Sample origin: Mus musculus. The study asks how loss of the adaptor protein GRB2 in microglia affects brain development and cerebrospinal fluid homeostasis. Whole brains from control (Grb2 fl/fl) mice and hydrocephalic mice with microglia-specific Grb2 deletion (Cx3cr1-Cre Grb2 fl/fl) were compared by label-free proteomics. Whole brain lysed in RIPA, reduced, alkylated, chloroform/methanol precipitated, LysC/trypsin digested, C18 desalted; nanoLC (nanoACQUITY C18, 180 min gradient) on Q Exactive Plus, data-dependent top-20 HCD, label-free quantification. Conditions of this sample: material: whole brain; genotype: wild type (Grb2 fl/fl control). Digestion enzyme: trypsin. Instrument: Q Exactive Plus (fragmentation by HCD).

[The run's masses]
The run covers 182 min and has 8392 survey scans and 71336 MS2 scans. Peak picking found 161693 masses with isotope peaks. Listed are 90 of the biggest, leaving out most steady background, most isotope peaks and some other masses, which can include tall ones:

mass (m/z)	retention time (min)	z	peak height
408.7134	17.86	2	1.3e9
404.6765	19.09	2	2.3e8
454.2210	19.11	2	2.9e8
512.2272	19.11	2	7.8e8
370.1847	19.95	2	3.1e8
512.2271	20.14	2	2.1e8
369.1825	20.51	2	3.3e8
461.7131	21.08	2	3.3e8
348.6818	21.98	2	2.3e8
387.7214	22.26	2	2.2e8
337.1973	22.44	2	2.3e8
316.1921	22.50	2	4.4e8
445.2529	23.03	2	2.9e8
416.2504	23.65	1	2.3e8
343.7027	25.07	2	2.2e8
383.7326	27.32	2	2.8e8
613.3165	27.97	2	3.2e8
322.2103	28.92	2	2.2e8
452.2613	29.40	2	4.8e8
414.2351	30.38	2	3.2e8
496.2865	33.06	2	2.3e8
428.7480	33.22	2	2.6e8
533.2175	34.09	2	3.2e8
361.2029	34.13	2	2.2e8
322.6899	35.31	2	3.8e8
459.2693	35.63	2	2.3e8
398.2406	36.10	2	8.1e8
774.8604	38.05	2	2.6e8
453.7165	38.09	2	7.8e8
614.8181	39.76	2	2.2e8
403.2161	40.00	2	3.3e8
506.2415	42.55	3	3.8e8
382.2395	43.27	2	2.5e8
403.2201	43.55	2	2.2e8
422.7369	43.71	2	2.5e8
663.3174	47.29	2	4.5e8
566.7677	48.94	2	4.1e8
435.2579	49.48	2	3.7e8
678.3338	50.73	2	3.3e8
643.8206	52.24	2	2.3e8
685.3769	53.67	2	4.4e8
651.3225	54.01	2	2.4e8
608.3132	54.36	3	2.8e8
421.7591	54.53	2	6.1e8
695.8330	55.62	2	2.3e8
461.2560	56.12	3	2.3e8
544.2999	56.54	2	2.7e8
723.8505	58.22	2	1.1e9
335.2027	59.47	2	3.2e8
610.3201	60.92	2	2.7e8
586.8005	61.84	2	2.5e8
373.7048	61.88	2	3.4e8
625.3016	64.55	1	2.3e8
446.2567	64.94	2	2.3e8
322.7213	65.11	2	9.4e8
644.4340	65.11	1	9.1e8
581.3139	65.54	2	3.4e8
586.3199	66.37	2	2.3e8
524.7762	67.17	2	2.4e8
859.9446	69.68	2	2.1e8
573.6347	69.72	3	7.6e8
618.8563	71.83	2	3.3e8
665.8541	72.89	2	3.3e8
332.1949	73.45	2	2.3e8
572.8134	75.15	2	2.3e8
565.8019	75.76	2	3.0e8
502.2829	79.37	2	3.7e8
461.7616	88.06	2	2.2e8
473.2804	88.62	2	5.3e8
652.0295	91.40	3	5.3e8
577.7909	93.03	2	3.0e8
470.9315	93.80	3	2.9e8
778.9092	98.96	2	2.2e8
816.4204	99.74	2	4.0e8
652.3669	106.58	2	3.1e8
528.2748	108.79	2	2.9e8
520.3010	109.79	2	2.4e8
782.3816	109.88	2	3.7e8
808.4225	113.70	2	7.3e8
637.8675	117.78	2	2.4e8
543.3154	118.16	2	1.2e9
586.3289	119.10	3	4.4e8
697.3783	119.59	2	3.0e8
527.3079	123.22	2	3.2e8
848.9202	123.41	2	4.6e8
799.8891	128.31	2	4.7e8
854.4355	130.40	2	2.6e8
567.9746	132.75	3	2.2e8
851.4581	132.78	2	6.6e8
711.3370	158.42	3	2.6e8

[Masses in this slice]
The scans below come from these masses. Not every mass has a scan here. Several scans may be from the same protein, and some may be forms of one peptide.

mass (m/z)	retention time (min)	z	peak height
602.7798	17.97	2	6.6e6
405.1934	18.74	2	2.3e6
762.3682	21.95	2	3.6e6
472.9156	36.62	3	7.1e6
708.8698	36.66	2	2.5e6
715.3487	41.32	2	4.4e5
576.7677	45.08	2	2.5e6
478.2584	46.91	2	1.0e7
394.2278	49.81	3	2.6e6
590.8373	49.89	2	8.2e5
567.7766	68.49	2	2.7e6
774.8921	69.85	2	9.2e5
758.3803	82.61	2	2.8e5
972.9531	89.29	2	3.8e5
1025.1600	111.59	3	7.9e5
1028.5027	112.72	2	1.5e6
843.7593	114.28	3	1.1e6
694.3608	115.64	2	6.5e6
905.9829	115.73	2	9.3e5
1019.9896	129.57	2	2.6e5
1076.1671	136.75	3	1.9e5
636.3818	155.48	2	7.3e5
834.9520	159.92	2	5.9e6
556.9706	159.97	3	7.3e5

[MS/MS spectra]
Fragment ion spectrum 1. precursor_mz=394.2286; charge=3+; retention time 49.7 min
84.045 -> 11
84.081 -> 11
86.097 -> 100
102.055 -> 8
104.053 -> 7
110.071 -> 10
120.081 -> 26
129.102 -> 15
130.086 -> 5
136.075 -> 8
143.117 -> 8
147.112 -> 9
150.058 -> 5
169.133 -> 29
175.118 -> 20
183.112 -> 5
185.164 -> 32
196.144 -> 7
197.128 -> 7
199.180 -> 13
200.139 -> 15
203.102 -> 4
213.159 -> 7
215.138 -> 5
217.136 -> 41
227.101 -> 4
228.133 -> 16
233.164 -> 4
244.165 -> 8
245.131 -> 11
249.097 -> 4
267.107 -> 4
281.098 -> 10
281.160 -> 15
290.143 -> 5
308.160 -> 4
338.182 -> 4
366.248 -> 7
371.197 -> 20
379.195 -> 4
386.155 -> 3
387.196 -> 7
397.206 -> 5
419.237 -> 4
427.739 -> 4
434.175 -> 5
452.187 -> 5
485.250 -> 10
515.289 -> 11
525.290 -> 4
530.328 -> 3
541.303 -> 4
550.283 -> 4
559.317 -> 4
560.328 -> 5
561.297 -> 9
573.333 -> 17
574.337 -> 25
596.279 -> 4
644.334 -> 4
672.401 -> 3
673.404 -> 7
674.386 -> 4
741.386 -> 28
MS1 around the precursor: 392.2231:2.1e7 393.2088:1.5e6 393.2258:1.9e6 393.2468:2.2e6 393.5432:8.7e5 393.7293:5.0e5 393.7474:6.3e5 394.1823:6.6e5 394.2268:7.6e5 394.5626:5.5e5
Identified fragments: 84.045 imm. E-H2O; 84.081 imm. K-NH3; 86.097 imm. L/I; 102.055 imm. E; 175.118 y1; 185.164 a2; 213.159 b2; 290.143 y2; 371.197 y6 2+; 387.196 y3; 427.739 y7 2+; 515.289 y4; 541.303 y9 2+; 644.334 y5; 741.386 y6
Peptide call: VLNLPEKPDR
Confidence: 99%

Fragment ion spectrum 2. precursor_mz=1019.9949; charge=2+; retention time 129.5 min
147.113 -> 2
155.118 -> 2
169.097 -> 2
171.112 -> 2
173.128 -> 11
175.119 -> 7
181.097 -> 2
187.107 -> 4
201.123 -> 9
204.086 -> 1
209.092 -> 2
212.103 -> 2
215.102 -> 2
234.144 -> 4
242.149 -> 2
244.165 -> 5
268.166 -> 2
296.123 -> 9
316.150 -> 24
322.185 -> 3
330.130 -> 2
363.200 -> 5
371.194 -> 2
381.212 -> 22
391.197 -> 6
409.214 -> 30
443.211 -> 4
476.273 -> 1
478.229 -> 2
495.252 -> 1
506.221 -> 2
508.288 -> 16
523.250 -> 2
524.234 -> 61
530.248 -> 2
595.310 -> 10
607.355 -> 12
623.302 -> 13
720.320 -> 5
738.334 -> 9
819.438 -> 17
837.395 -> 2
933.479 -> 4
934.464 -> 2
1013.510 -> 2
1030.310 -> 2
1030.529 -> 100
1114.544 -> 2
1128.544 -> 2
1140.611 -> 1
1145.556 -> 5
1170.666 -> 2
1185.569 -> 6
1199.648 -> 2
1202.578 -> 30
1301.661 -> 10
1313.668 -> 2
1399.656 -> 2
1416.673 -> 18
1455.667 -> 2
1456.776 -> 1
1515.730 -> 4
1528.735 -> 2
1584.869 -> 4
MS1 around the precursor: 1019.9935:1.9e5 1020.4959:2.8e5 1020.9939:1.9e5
Identified fragments: 169.097 int(VS-H2O); 173.128 int(SL-CO); 175.119 y1; 181.097 a2; 187.107 int(VS); 201.123 int(SL); 209.092 b2; 212.103 int(PN); 215.102 int(DV); 296.123 b3; 316.150 int(SLD); 322.185 y2; 330.130 int(DVD); 371.194 int(VDVG); 391.197 b4-H2O; 443.211 int(LDVD); 506.221 b5-H2O; 508.288 y4; 523.250 int(PNPDV); 524.234 b5; 595.310 a6; 607.355 y5; 623.302 b6; 720.320 b7-H2O; 738.334 b7; 819.438 y7; 837.395 b8; 933.479 y8; 1013.510 y9-NH3; 1030.529 y9; 1145.556 y10; 1202.578 y11; 1399.656 y13-NH3; 1416.673 y13; 1515.730 y14
Peptide call: [-17.0265]-QPSLDVDVGDPNPDVVSFR
Confidence: 90%

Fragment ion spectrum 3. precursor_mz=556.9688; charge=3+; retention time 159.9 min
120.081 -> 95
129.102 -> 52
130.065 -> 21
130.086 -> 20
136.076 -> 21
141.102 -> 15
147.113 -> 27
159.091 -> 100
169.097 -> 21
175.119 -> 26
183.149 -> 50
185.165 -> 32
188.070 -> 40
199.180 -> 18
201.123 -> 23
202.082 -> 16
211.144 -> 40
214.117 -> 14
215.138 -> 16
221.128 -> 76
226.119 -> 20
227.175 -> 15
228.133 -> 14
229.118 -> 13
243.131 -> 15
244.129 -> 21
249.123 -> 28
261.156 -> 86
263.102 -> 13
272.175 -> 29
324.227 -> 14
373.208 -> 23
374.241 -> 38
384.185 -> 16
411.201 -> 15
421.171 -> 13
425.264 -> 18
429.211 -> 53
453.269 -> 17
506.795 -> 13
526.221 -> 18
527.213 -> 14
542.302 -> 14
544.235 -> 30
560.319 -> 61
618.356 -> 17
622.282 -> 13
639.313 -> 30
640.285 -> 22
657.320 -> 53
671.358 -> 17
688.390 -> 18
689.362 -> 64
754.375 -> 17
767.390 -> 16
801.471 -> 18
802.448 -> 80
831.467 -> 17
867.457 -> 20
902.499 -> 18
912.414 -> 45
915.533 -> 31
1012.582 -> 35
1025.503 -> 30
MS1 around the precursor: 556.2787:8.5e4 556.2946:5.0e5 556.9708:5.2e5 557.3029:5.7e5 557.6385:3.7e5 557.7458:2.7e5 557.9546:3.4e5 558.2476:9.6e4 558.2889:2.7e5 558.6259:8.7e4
Identified fragments: 129.102 y1-H2O; 130.086 y1-NH3; 147.113 y1; 159.091 imm. W; 183.149 int(LP-CO); 199.180 int(LL-CO); 201.123 int(DL-CO); 202.082 int(SN); 211.144 int(LP); 214.117 int(NV); 227.175 int(LL); 228.133 int(LN); 229.118 int(DL); 244.129 y2-NH3; 261.156 y2; 324.227 int(LPL); 374.241 y3; 411.201 b5-H2O; 429.211 b5; 453.269 int(PLLE); 506.795 y8 2+; 526.221 b6-H2O; 527.213 b6-NH3; 544.235 b6; 560.319 y4; 639.313 b7-H2O; 657.320 b7; 671.358 y5-H2O; 689.362 y5; 754.375 b8; 802.448 y6; 867.457 b9; 915.533 y7; 1012.582 y8
Peptide call: AGSNVDLPLLEWLNK
Confidence: 99%

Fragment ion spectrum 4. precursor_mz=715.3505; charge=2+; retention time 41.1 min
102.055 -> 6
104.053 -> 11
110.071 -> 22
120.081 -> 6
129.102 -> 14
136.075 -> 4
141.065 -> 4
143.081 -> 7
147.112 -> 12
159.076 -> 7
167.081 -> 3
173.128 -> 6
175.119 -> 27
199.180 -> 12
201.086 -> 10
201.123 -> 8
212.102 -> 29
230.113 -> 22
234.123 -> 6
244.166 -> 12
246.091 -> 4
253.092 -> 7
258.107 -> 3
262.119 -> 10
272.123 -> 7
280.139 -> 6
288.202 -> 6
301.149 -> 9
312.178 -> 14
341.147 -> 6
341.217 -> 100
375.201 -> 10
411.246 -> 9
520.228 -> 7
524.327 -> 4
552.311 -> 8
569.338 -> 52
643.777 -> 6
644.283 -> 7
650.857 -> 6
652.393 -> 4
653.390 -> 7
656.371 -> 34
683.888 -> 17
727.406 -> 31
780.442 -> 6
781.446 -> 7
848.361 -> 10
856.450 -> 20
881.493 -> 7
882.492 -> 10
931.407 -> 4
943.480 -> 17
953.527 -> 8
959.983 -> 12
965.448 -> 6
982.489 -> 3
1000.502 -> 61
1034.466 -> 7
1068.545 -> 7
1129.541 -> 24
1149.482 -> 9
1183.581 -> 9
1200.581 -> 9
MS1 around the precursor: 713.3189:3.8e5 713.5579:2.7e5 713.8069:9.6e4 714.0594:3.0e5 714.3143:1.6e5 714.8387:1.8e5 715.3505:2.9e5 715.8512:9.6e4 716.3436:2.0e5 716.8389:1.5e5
Identified fragments: 102.055 imm. E; 141.065 b2-H2O; 143.081 int(AA); 159.076 b2; 173.128 int(SL-CO); 175.119 y1; 201.086 int(AE); 201.123 int(SL); 212.102 b3-H2O; 230.113 b3; 258.107 int(AEG); 272.123 int(AAE); 288.202 y2; 301.149 b4; 552.311 y5-NH3; 569.338 y5; 656.371 y6; 727.406 y7; 856.450 y8; 943.480 y9; 982.489 y10-H2O; 1000.502 y10; 1129.541 y11; 1200.581 y12
Peptide call: ASAAEGSEASPPSLR
Confidence: 99%
Probable second peptide in the scan: MNDDATQQLVHR/2 at m/z 714.34, with 246.091 b2; 312.178 y2; 411.246 y3; 524.327 y4; 780.442 y6; 881.493 y7

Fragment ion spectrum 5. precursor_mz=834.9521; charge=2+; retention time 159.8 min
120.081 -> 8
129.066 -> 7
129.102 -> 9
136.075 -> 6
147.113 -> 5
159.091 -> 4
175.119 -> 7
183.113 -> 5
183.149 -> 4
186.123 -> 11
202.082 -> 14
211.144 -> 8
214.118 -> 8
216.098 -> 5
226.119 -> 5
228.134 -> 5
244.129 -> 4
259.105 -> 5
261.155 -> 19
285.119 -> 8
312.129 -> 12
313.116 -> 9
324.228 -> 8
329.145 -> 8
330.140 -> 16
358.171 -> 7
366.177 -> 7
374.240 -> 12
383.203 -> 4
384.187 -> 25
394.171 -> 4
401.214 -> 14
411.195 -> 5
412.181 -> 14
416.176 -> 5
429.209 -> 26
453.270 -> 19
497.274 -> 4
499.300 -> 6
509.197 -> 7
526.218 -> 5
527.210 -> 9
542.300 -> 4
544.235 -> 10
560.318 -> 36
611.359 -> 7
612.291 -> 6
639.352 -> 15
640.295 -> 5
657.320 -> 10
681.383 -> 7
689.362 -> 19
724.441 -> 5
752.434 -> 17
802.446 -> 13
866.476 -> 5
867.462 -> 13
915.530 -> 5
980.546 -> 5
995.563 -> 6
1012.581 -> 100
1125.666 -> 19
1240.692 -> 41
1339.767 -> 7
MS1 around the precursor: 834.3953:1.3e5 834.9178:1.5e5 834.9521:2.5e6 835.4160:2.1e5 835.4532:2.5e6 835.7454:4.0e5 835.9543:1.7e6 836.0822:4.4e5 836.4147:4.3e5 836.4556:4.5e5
The same neutral mass as scan 3, in a different charge state and at about the same time. Shared peaks include scan 3's y1, y2, y3, y4, y5, y6, y7 and y8.
Identified fragments: 129.066 b2; 129.102 y1-H2O; 147.113 y1; 159.091 imm. W; 183.149 int(LP-CO); 186.123 int(NV-CO); 202.082 int(SN); 211.144 int(LP); 214.118 int(NV); 216.098 b3; 228.134 int(LN); 244.129 y2-NH3; 259.105 int(GSN); 261.155 y2; 312.129 b4-H2O; 313.116 b4-NH3; 324.228 int(LPL); 329.145 int(NVD); 330.140 b4; 358.171 int(GSNV); 374.240 y3; 401.214 a5; 411.195 b5-H2O; 412.181 b5-NH3; 416.176 int(SNVD); 429.209 b5; 453.270 int(PLLE); 527.210 b6-NH3; 542.300 int(LLEW); 544.235 b6; 560.318 y4; 639.352 int(PLLEW); 640.295 b7-NH3; 657.320 b7; 689.362 y5; 752.434 int(PLLEWL); 802.446 y6; 867.462 b9; 915.530 y7; 980.546 b10; 995.563 y8-NH3; 1012.581 y8; 1125.666 y9; 1240.692 y10; 1339.767 y11
Peptide call: AGSNVDLPLLEWLNK
Confidence: 99%

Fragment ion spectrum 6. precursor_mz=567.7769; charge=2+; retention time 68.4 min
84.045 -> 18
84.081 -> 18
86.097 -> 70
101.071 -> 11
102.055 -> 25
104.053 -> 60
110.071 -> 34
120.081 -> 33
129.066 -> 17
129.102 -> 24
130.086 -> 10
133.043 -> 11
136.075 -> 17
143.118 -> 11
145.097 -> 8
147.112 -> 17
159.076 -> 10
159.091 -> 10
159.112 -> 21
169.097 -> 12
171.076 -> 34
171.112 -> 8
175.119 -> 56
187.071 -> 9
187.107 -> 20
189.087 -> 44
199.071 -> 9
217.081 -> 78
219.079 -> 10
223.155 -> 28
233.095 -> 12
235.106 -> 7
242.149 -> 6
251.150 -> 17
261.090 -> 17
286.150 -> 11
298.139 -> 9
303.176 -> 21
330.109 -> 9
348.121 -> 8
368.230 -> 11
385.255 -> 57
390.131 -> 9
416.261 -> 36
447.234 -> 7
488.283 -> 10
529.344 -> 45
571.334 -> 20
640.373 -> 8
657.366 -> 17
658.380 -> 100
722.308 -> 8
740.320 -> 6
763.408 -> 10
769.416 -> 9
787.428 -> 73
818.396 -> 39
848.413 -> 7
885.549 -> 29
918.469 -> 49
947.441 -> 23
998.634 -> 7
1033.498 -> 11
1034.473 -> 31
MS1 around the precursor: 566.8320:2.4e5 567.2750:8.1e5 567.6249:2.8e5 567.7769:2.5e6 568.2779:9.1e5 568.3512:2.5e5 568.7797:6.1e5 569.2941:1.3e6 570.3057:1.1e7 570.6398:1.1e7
Identified fragments: 84.045 imm. E-H2O; 86.097 imm. L/I; 101.071 imm. Q; 102.055 imm. E; 104.053 imm. M; 175.119 y1; 189.087 a2; 199.071 b2-H2O; 217.081 b2; 233.095 int(ME-CO); 242.149 int(IQ); 261.090 int(ME); 286.150 y2-NH3; 303.176 y2; 330.109 b3-H2O; 348.121 b3; 390.131 int(MEE); 416.261 y3; 529.344 y4; 640.373 y5-H2O; 658.380 y5; 769.416 y6-H2O; 787.428 y6; 918.469 y7; 1033.498 y8
Peptide call: TDMEEIIQR
Confidence: 99%

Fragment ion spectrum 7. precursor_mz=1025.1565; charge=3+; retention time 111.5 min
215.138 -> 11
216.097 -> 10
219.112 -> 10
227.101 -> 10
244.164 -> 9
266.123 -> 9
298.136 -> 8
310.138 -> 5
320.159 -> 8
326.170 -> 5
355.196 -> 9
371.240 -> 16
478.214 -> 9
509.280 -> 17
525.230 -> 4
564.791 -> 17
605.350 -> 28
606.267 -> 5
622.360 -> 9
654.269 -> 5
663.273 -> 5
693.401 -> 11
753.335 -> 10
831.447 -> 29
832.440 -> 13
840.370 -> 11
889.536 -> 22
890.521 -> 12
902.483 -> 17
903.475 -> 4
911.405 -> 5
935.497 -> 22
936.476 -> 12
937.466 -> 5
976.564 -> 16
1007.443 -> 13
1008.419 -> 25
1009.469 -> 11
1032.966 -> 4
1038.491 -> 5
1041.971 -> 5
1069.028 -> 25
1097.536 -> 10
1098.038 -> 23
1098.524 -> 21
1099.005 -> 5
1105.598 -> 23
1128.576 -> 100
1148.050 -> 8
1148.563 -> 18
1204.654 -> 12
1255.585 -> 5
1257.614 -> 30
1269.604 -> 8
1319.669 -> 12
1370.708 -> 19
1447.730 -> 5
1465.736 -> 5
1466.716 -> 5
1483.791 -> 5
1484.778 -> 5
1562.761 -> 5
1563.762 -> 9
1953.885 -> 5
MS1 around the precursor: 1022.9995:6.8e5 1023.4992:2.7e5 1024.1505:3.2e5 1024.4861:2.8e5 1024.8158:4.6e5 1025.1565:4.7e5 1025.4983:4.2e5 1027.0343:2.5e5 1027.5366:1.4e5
Identified fragments: 216.097 int(SQ); 219.112 b2; 227.101 int(EP); 298.136 int(PEA); 310.138 int(PPD); 320.159 b3; 371.240 y3; 525.230 int(PPDSQ); 564.791 y10 2+; 605.350 y5; 654.269 int(PPDSQE); 831.447 y7; 902.483 y8; 1069.028 y19 2+; 1097.536 y20 2+; 1098.038 y20 2+ iso1; 1128.576 y10; 1148.050 y21 2+; 1257.614 y11; 1269.604 y23 2+; 1370.708 y12; 1483.791 y13
Peptide call: AFTSQ[+0.9840]GWTGPPDSQELLEPEAPEPHPVR
Confidence: 60%
Also possible: AFTSQGWTGPPDSQELLEPEAPEPHPVR as its M+1 isotope 35%

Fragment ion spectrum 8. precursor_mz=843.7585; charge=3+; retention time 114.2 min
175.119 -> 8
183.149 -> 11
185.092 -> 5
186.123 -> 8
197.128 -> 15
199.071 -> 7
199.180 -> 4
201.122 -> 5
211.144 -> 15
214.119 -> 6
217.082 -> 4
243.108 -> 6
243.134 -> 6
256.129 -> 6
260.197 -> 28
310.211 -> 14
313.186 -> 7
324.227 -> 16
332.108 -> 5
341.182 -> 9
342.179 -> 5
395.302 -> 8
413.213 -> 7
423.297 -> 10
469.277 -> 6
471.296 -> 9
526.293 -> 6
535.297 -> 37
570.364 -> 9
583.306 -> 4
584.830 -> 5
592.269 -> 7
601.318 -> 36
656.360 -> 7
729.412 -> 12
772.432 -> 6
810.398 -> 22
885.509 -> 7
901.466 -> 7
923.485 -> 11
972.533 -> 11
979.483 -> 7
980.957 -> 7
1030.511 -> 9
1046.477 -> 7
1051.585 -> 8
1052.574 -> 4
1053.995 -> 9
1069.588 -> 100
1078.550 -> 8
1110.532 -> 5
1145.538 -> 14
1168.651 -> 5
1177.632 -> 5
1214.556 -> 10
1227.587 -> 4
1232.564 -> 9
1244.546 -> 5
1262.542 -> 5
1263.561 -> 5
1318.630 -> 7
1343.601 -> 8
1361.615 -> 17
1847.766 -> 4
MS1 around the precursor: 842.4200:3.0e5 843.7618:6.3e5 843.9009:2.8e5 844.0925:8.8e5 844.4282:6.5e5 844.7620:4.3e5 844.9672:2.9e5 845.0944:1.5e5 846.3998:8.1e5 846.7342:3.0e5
Identified fragments: 183.149 int(PL-CO); 185.092 int(PS); 197.128 b2; 199.071 int(SE-H2O); 211.144 int(PL); 217.082 int(SE); 260.197 y2; 310.211 b3; 324.227 int(PLL); 332.108 int(SDE); 341.182 int(VPSG); 395.302 a4; 423.297 b4; 469.277 int(PSGVK); 471.296 int(PLLF); 526.293 y10-H2O 2+; 535.297 y10 2+; 570.364 b5; 583.306 y5-H2O; 584.830 y11 2+; 601.318 y5; 729.412 y6; 772.432 b7; 885.509 y8; 901.466 b8; 972.533 y9; 1030.511 b9; 1051.585 y10-H2O; 1053.995 y19 2+; 1069.588 y10; 1110.532 y20 2+; 1145.538 b10; 1168.651 y11; 1214.556 b11-H2O; 1232.564 b11; 1343.601 b12-H2O; 1361.615 b12
Peptide call: VPLLFSDEEDSEVPSGVKPEDLK
Confidence: 95%

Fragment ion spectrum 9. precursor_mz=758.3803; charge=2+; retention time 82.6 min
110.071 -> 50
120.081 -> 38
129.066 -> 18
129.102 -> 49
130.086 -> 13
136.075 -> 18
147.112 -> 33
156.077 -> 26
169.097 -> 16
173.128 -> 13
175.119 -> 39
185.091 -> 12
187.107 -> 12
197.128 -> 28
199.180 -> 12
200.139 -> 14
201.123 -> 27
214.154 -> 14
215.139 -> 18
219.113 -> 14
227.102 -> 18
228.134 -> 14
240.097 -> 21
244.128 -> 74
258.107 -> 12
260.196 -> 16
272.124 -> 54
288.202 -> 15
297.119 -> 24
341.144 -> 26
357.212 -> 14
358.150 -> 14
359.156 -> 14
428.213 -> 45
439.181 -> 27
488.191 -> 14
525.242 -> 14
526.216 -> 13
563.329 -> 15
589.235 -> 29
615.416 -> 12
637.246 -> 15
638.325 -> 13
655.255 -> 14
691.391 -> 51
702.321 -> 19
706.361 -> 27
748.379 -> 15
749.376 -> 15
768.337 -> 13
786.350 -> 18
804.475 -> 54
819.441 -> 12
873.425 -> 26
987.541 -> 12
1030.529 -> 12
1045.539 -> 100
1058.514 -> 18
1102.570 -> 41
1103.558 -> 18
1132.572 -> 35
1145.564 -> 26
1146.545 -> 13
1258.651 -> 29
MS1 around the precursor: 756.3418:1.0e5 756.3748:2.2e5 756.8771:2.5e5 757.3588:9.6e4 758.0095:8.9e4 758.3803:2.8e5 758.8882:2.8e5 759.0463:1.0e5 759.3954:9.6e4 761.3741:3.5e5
Identified fragments: 175.119 y1; 240.097 b2-H2O; 258.107 b2; 288.202 y2; 297.119 b3-H2O; 615.416 y5; 749.376 precursor-H2O 2+; 987.541 y8; 1102.570 y9; 1258.651 y11
Peptide call: EQGVDENETLLLR
Confidence: 80%

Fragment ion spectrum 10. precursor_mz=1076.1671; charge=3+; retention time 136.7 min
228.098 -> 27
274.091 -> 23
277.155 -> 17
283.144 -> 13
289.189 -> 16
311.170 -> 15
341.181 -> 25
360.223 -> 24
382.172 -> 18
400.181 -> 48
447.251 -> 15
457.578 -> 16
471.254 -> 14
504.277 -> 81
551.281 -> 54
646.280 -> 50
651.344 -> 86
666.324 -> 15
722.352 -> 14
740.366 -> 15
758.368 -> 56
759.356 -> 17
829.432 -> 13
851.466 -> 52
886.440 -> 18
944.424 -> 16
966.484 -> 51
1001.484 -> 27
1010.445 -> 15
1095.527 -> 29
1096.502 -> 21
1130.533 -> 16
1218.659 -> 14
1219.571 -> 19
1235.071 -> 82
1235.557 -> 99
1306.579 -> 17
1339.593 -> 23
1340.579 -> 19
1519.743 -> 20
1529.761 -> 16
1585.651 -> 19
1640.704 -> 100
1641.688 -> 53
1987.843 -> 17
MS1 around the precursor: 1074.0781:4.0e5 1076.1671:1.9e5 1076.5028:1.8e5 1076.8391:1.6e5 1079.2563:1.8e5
Identified fragments: 228.098 b3-H2O; 289.189 y3; 341.181 b4-H2O; 360.223 y4; 400.181 int(PSSQ); 447.251 y5; 504.277 y6; 651.344 y7; 740.366 b8-H2O; 758.368 b8; 851.466 y9; 966.484 y10; 1095.527 y11; 1235.071 y24 2+; 1339.593 y13; 1640.704 y16; 1987.843 y19
Peptide call: SASLPSSQPPTSVSLFGDEDEEDSLFGSAAAK
Confidence: 90%

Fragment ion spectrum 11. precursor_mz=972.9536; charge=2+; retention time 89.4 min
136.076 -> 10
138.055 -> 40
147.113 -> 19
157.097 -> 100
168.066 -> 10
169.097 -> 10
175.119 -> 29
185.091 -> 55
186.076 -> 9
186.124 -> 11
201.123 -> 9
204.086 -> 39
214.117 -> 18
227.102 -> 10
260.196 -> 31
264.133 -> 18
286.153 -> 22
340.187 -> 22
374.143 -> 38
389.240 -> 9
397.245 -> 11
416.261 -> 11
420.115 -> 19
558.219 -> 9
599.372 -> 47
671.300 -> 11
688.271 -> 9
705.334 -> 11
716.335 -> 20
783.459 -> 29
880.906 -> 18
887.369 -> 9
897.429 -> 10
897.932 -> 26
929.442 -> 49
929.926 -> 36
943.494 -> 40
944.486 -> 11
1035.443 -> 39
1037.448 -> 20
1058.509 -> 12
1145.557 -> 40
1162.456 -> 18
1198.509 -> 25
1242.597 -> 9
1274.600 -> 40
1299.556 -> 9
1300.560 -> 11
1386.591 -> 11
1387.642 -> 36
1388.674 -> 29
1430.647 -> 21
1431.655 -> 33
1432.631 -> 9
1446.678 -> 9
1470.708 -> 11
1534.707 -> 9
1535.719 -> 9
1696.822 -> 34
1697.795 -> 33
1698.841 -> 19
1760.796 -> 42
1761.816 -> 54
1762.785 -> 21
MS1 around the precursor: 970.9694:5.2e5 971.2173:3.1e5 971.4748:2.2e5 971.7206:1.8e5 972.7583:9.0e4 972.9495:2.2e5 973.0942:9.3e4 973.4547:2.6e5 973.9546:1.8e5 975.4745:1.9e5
Identified fragments: 147.113 y1; 157.097 a2; 185.091 b2; 227.102 int(PE); 260.196 y2; 264.133 b3-H2O; 340.187 int(PLE); 389.240 y3; 558.219 b5; 599.372 y5; 671.300 b6; 783.459 y7; 880.906 y15 2+; 887.369 b8; 897.429 y16-CH4SO 2+; 929.442 y16 2+; 943.494 y8; 1058.509 y9; 1145.557 y10; 1162.456 b10; 1274.600 y11; 1470.708 y13-CH4SO; 1534.707 y13; 1535.719 y13 iso1; 1760.796 y15
Peptide call: SPPEM[+15.9949]LESDC[+57.0215]PSPLELK
Confidence: 99%

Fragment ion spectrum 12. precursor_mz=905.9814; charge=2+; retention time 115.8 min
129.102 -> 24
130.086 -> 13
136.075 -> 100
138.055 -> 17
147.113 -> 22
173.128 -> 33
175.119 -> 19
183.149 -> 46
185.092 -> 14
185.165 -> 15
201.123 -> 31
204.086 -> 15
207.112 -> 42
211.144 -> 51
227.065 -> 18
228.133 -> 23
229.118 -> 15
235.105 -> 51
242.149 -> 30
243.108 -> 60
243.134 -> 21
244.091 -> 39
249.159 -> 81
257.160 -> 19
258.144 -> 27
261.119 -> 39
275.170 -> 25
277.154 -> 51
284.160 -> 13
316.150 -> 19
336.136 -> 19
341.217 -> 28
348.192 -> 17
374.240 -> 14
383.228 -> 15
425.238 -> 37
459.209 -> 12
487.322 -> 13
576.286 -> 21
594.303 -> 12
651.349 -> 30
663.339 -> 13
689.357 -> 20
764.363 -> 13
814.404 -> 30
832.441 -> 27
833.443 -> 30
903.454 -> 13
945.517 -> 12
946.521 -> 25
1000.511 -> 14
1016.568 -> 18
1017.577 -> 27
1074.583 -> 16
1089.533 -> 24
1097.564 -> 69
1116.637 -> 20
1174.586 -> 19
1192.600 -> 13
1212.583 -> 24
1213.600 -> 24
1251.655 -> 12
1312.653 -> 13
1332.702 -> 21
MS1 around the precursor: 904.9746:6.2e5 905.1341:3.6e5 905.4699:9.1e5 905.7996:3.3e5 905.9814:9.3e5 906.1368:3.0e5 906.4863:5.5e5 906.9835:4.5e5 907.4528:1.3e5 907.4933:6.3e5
Identified fragments: 136.075 imm. Y; 243.108 y2-H2O; 244.091 y2-NH3; 249.159 a2; 261.119 y2; 277.154 b2; 284.160 int(PSV); 316.150 int(SLD); 383.228 int(PSVV); 594.303 b5-H2O; 1251.655 b11; 1332.702 b12-H2O
Peptide call: YIFTSLDKPSVVSLQN
Confidence: 60%

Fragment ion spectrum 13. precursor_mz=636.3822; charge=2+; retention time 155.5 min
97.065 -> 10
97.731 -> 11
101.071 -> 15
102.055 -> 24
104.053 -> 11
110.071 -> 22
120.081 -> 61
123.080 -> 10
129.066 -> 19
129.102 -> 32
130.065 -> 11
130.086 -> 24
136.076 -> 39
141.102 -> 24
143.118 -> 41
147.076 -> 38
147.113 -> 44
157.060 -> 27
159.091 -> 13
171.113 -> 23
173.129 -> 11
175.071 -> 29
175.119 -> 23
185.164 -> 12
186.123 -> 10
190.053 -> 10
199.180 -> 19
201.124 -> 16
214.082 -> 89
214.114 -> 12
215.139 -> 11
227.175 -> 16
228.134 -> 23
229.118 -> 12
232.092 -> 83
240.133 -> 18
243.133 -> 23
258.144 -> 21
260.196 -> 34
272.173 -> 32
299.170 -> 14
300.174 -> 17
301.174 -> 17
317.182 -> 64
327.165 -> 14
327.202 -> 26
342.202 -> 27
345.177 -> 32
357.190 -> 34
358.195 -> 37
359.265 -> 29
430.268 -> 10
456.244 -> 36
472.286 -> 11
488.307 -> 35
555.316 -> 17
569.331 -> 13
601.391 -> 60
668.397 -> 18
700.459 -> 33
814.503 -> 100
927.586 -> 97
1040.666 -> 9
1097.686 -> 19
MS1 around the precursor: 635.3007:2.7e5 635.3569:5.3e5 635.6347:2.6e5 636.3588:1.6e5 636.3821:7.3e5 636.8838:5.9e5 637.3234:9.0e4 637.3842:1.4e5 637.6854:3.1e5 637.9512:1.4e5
Identified fragments: 102.055 imm. E; 129.102 y1-H2O; 130.086 y1-NH3; 143.118 int(GL-CO); 147.076 a2; 147.113 y1; 157.060 b2-H2O; 171.113 int(GL); 175.071 b2; 199.180 int(LL-CO); 201.124 int(EV-CO); 214.082 b3-H2O; 215.139 int(LE-CO); 227.175 int(LL); 228.134 int(LN); 229.118 int(EV); 232.092 b3; 240.133 int(SGL-H2O); 243.133 int(LE); 258.144 int(SGL); 260.196 y2; 317.182 a4; 327.165 b4-H2O; 327.202 int(LNV); 342.202 int(VLE); 345.177 b4; 359.265 y3; 456.244 int(NVLE); 488.307 y4; 601.391 y5; 700.459 y6; 814.503 y7; 927.586 y8; 1040.666 y9; 1097.686 y10
Peptide call: SSGLLNVLEVLK
Confidence: 99%

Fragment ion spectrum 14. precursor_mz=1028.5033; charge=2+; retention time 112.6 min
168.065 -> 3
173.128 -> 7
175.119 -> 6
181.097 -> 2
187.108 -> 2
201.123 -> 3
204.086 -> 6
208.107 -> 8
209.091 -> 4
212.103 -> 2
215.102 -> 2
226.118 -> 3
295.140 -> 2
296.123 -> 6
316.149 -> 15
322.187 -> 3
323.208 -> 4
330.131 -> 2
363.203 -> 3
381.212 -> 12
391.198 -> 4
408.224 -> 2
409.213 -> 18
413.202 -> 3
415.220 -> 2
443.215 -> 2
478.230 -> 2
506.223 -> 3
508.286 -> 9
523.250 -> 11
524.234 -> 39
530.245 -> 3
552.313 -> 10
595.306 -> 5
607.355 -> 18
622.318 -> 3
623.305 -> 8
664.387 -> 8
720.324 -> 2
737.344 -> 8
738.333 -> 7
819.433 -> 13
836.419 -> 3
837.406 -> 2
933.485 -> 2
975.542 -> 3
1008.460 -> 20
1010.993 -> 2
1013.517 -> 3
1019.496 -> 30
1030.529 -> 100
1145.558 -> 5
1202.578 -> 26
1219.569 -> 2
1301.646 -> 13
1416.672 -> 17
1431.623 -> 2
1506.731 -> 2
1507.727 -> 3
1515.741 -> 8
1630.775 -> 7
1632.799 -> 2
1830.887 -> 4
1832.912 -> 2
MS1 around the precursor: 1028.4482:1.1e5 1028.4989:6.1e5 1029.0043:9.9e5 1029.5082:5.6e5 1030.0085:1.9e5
Against scan 2, the neutral mass is about 17.02 Da heavier. The peaks in common include scan 2's y5, y7, y8, y9, y10, y11, y13 and y14.
Identified fragments: 173.128 int(SL-CO); 175.119 y1; 187.108 int(VS); 201.123 int(SL); 208.107 b2-H2O; 209.091 b2-NH3; 212.103 int(PN); 215.102 int(DV); 226.118 b2; 295.140 b3-H2O; 296.123 b3-NH3; 316.149 int(SLD); 322.187 y2; 330.131 int(DVD); 408.224 b4-H2O; 413.202 int(PSLD); 415.220 int(SLDV); 443.215 int(LDVD); 508.286 y4; 523.250 b5-H2O; 524.234 b5-NH3; 607.355 y5; 622.318 b6-H2O; 623.305 b6-NH3; 737.344 b7-H2O; 738.333 b7-NH3; 819.433 y7; 836.419 b8-H2O; 933.485 y8; 1008.460 b10-H2O; 1019.496 precursor-H2O 2+; 1030.529 y9; 1145.558 y10; 1202.578 y11; 1301.646 y12; 1416.672 y13; 1515.741 y14; 1630.775 y15; 1830.887 y17
Peptide call: QPSLDVDVGDPNPDVVSFR
Confidence: 99%

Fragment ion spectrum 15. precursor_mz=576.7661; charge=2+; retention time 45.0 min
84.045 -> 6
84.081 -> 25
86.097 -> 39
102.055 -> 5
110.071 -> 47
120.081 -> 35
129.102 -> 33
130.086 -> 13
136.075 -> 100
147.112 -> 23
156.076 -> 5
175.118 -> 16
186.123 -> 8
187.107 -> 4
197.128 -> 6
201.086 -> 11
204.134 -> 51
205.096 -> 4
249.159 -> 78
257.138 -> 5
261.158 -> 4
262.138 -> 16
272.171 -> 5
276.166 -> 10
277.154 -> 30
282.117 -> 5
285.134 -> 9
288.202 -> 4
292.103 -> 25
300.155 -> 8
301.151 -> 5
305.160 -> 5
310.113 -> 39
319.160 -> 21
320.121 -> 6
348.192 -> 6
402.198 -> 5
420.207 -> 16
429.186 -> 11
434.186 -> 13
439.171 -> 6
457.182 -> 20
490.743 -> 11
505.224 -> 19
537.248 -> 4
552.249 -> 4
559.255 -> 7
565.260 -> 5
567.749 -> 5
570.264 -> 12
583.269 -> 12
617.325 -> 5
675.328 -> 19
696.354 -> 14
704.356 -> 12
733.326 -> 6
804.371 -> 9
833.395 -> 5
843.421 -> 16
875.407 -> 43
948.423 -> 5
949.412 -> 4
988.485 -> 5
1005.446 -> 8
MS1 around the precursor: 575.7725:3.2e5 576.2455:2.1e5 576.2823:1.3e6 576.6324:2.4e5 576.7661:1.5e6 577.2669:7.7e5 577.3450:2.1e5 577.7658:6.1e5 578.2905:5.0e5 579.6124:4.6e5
Identified fragments: 84.045 imm. E-H2O; 86.097 imm. L/I; 102.055 imm. E; 120.081 imm. F; 175.118 y1; 205.096 b2; 288.202 y2; 320.121 b3; 617.325 y5; 704.356 y6; 833.395 y7; 948.423 y8; 1005.446 y9
Peptide call: FGDESAEEIR
Confidence: 90%
Probable second peptide in the scan: YLAEVAAGDDK/2 at m/z 576.28, with 147.112 y1; 262.138 y2; 277.154 b2; 348.192 b3; 434.186 y4; 505.224 y5; 675.328 y7; 804.371 y8; 875.407 y9; 988.485 y10

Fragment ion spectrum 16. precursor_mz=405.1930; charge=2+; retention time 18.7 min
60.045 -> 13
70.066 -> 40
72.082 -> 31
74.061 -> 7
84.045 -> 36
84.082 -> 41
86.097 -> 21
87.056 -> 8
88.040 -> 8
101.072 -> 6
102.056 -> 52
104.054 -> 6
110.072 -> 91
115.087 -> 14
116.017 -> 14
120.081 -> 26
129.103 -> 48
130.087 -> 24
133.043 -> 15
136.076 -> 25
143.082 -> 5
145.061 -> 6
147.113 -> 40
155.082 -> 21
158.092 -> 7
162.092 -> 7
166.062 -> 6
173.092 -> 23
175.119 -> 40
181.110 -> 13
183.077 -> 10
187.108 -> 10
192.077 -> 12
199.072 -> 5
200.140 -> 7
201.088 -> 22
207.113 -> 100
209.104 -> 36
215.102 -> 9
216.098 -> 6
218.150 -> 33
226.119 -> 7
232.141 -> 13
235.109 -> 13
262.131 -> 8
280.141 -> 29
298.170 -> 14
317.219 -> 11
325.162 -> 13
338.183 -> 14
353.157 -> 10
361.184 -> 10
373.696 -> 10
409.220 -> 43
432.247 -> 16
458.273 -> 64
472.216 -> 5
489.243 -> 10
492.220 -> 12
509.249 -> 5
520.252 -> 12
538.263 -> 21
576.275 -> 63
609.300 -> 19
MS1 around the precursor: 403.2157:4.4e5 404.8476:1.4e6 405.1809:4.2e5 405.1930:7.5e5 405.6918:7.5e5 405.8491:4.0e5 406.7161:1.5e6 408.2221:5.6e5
Identified fragments: 84.045 imm. E-H2O; 102.056 a1; 136.076 imm. Y; 158.092 y1-NH3; 173.092 a2; 175.119 y1; 183.077 b2-H2O; 201.088 b2; 338.183 y2; 409.220 y3; 520.252 y4-H2O; 538.263 y4; 609.300 y5
Peptide call: EAAEAYR
Confidence: 99%
Probable second peptide in the scan: AAHPDC[+57.0215]EDVAK/3 at m/z 404.85, with 143.082 b2; 147.113 y1; 218.150 y2; 280.141 b3; 317.219 y3; 432.247 y4; 492.220 b5

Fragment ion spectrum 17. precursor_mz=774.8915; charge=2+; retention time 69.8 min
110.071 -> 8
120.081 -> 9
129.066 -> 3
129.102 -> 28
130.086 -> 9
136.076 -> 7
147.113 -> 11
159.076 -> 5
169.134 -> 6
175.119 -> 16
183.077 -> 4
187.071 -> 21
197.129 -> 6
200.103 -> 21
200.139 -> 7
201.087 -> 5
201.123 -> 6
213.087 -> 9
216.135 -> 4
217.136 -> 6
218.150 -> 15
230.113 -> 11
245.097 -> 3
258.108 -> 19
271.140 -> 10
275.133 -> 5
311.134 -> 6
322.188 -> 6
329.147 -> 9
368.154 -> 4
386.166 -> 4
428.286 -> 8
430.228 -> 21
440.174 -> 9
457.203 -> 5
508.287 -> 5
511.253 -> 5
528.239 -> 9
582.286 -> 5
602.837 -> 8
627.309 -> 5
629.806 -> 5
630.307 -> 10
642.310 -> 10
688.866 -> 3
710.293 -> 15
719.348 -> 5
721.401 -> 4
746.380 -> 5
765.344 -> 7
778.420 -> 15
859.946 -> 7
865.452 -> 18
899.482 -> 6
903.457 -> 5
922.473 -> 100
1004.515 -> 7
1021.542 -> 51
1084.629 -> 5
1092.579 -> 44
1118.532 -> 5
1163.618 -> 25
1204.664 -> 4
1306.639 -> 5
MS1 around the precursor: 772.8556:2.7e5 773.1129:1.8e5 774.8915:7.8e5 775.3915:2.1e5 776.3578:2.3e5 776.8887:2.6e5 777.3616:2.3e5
Identified fragments: 120.081 imm. F; 159.076 a2; 175.119 y1; 183.077 int(EA-H2O); 187.071 b2; 200.103 int(AQ); 201.087 int(EA); 230.113 a3; 258.108 b3; 271.140 int(AQA); 311.134 int(EAQ-H2O); 322.188 y2; 329.147 int(EAQ); 368.154 b4-H2O; 386.166 b4; 440.174 b5-NH3; 457.203 b5; 508.287 y4; 528.239 b6; 627.309 b7; 721.401 y7; 746.380 y16 2+; 778.420 y8; 865.452 y9; 922.473 y10; 1004.515 y11-NH3; 1021.542 y11; 1092.579 y12; 1163.618 y13
Peptide call: GEAQAAVGSGGGVSVFR
Confidence: 99%

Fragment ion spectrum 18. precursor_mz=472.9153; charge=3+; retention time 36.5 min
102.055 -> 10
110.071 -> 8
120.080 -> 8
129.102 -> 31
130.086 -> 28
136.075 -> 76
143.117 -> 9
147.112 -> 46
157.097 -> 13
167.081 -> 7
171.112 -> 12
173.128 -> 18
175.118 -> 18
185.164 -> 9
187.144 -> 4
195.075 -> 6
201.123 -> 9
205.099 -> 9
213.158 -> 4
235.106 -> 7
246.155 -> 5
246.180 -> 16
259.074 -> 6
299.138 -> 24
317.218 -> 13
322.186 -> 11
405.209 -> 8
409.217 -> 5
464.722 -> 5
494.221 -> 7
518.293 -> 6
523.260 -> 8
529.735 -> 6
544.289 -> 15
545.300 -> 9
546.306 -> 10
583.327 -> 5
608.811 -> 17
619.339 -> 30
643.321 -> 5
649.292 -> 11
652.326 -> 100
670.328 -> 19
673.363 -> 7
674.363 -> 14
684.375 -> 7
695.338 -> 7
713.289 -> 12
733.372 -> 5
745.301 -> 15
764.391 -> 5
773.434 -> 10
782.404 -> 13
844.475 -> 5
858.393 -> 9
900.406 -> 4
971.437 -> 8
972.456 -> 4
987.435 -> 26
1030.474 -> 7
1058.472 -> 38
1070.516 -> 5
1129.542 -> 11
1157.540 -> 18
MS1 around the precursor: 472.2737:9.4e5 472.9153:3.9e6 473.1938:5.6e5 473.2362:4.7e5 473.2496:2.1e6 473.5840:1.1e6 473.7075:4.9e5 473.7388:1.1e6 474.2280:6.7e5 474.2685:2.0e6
Identified fragments: 102.055 imm. E; 129.102 y1-H2O; 130.086 y1-NH3; 147.112 y1; 173.128 a2; 201.123 b2; 246.180 y2; 317.218 y3; 409.217 y7 2+; 544.289 y9 2+; 608.811 y10 2+; 643.321 y11-H2O 2+; 652.326 y11 2+; 858.393 b7
Peptide call: ISENREEIEAVK
Confidence: 95%

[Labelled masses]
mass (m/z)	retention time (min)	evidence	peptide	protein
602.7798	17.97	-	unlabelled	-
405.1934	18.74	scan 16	EAAEAYR	Naa15
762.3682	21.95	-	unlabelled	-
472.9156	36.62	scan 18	ISENREEIEAVK	Gda
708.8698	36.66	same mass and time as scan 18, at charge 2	ISENREEIEAVK	Gda
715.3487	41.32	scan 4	ASAAEGSEASPPSLR	Kbtbd11
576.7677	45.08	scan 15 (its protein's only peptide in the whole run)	FGDESAEEIR	Odr4 (rests on one peptide)
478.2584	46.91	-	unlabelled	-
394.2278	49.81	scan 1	VLNLPEKPDR	Kbtbd11
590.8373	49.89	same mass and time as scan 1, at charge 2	VLNLPEKPDR	Kbtbd11
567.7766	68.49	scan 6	TDMEEIIQR	Paip1
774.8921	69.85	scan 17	GEAQAAVGSGGGVSVFR	Kbtbd11
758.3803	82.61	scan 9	EQGVDENETLLLR (uncertain)	Tln2, if the peptide is right
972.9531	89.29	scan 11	SPPEM[+15.9949]LESDC[+57.0215]PSPLELK	Pde1b
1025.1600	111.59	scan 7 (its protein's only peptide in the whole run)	AFTSQ[+0.9840]GWTGPPDSQELLEPEAPEPHPVR (modification uncertain)	Prrt3 (rests on one peptide)
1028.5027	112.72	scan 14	QPSLDVDVGDPNPDVVSFR	Pde1b
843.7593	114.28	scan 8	VPLLFSDEEDSEVPSGVKPEDLK	Washc2
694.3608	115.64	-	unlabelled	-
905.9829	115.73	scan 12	YIFTSLDKPSVVSLQN (uncertain)	Arhgef2, if the peptide is right
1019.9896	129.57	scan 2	[-17.0265]-QPSLDVDVGDPNPDVVSFR	Pde1b
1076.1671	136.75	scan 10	SASLPSSQPPTSVSLFGDEDEEDSLFGSAAAK	Washc2
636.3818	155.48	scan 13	SSGLLNVLEVLK	Gda
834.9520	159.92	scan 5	AGSNVDLPLLEWLNK	Gda
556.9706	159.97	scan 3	AGSNVDLPLLEWLNK	Gda

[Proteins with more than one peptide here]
- Scans 1, 4 and 17: 3 peptides of Kelch repeat and BTB domain-containing protein 11 (Kbtbd11, Q8BNW9). These scans cover residues 61-75, 518-534 and 618-627 of its 633 residues.
- Scans 2, 11 and 14: 2 peptides of Dual specificity calcium/calmodulin-dependent 3',5'-cyclic nucleotide phosphodiesterase 1B (Pde1b, Q01065). These scans cover residues 7-23 and 463-481 of its 535 residues.
- Scans 3, 5, 13 and 18: 3 peptides of Guanine deaminase (Gda, Q9R111). These scans cover residues 91-105, 241-252 and 309-320 of its 454 residues.
- Scans 8 and 10: 2 peptides of WASH complex subunit 2 (Washc2, Q6PGL7). These scans cover residues 552-583 and 718-740 of its 1334 residues.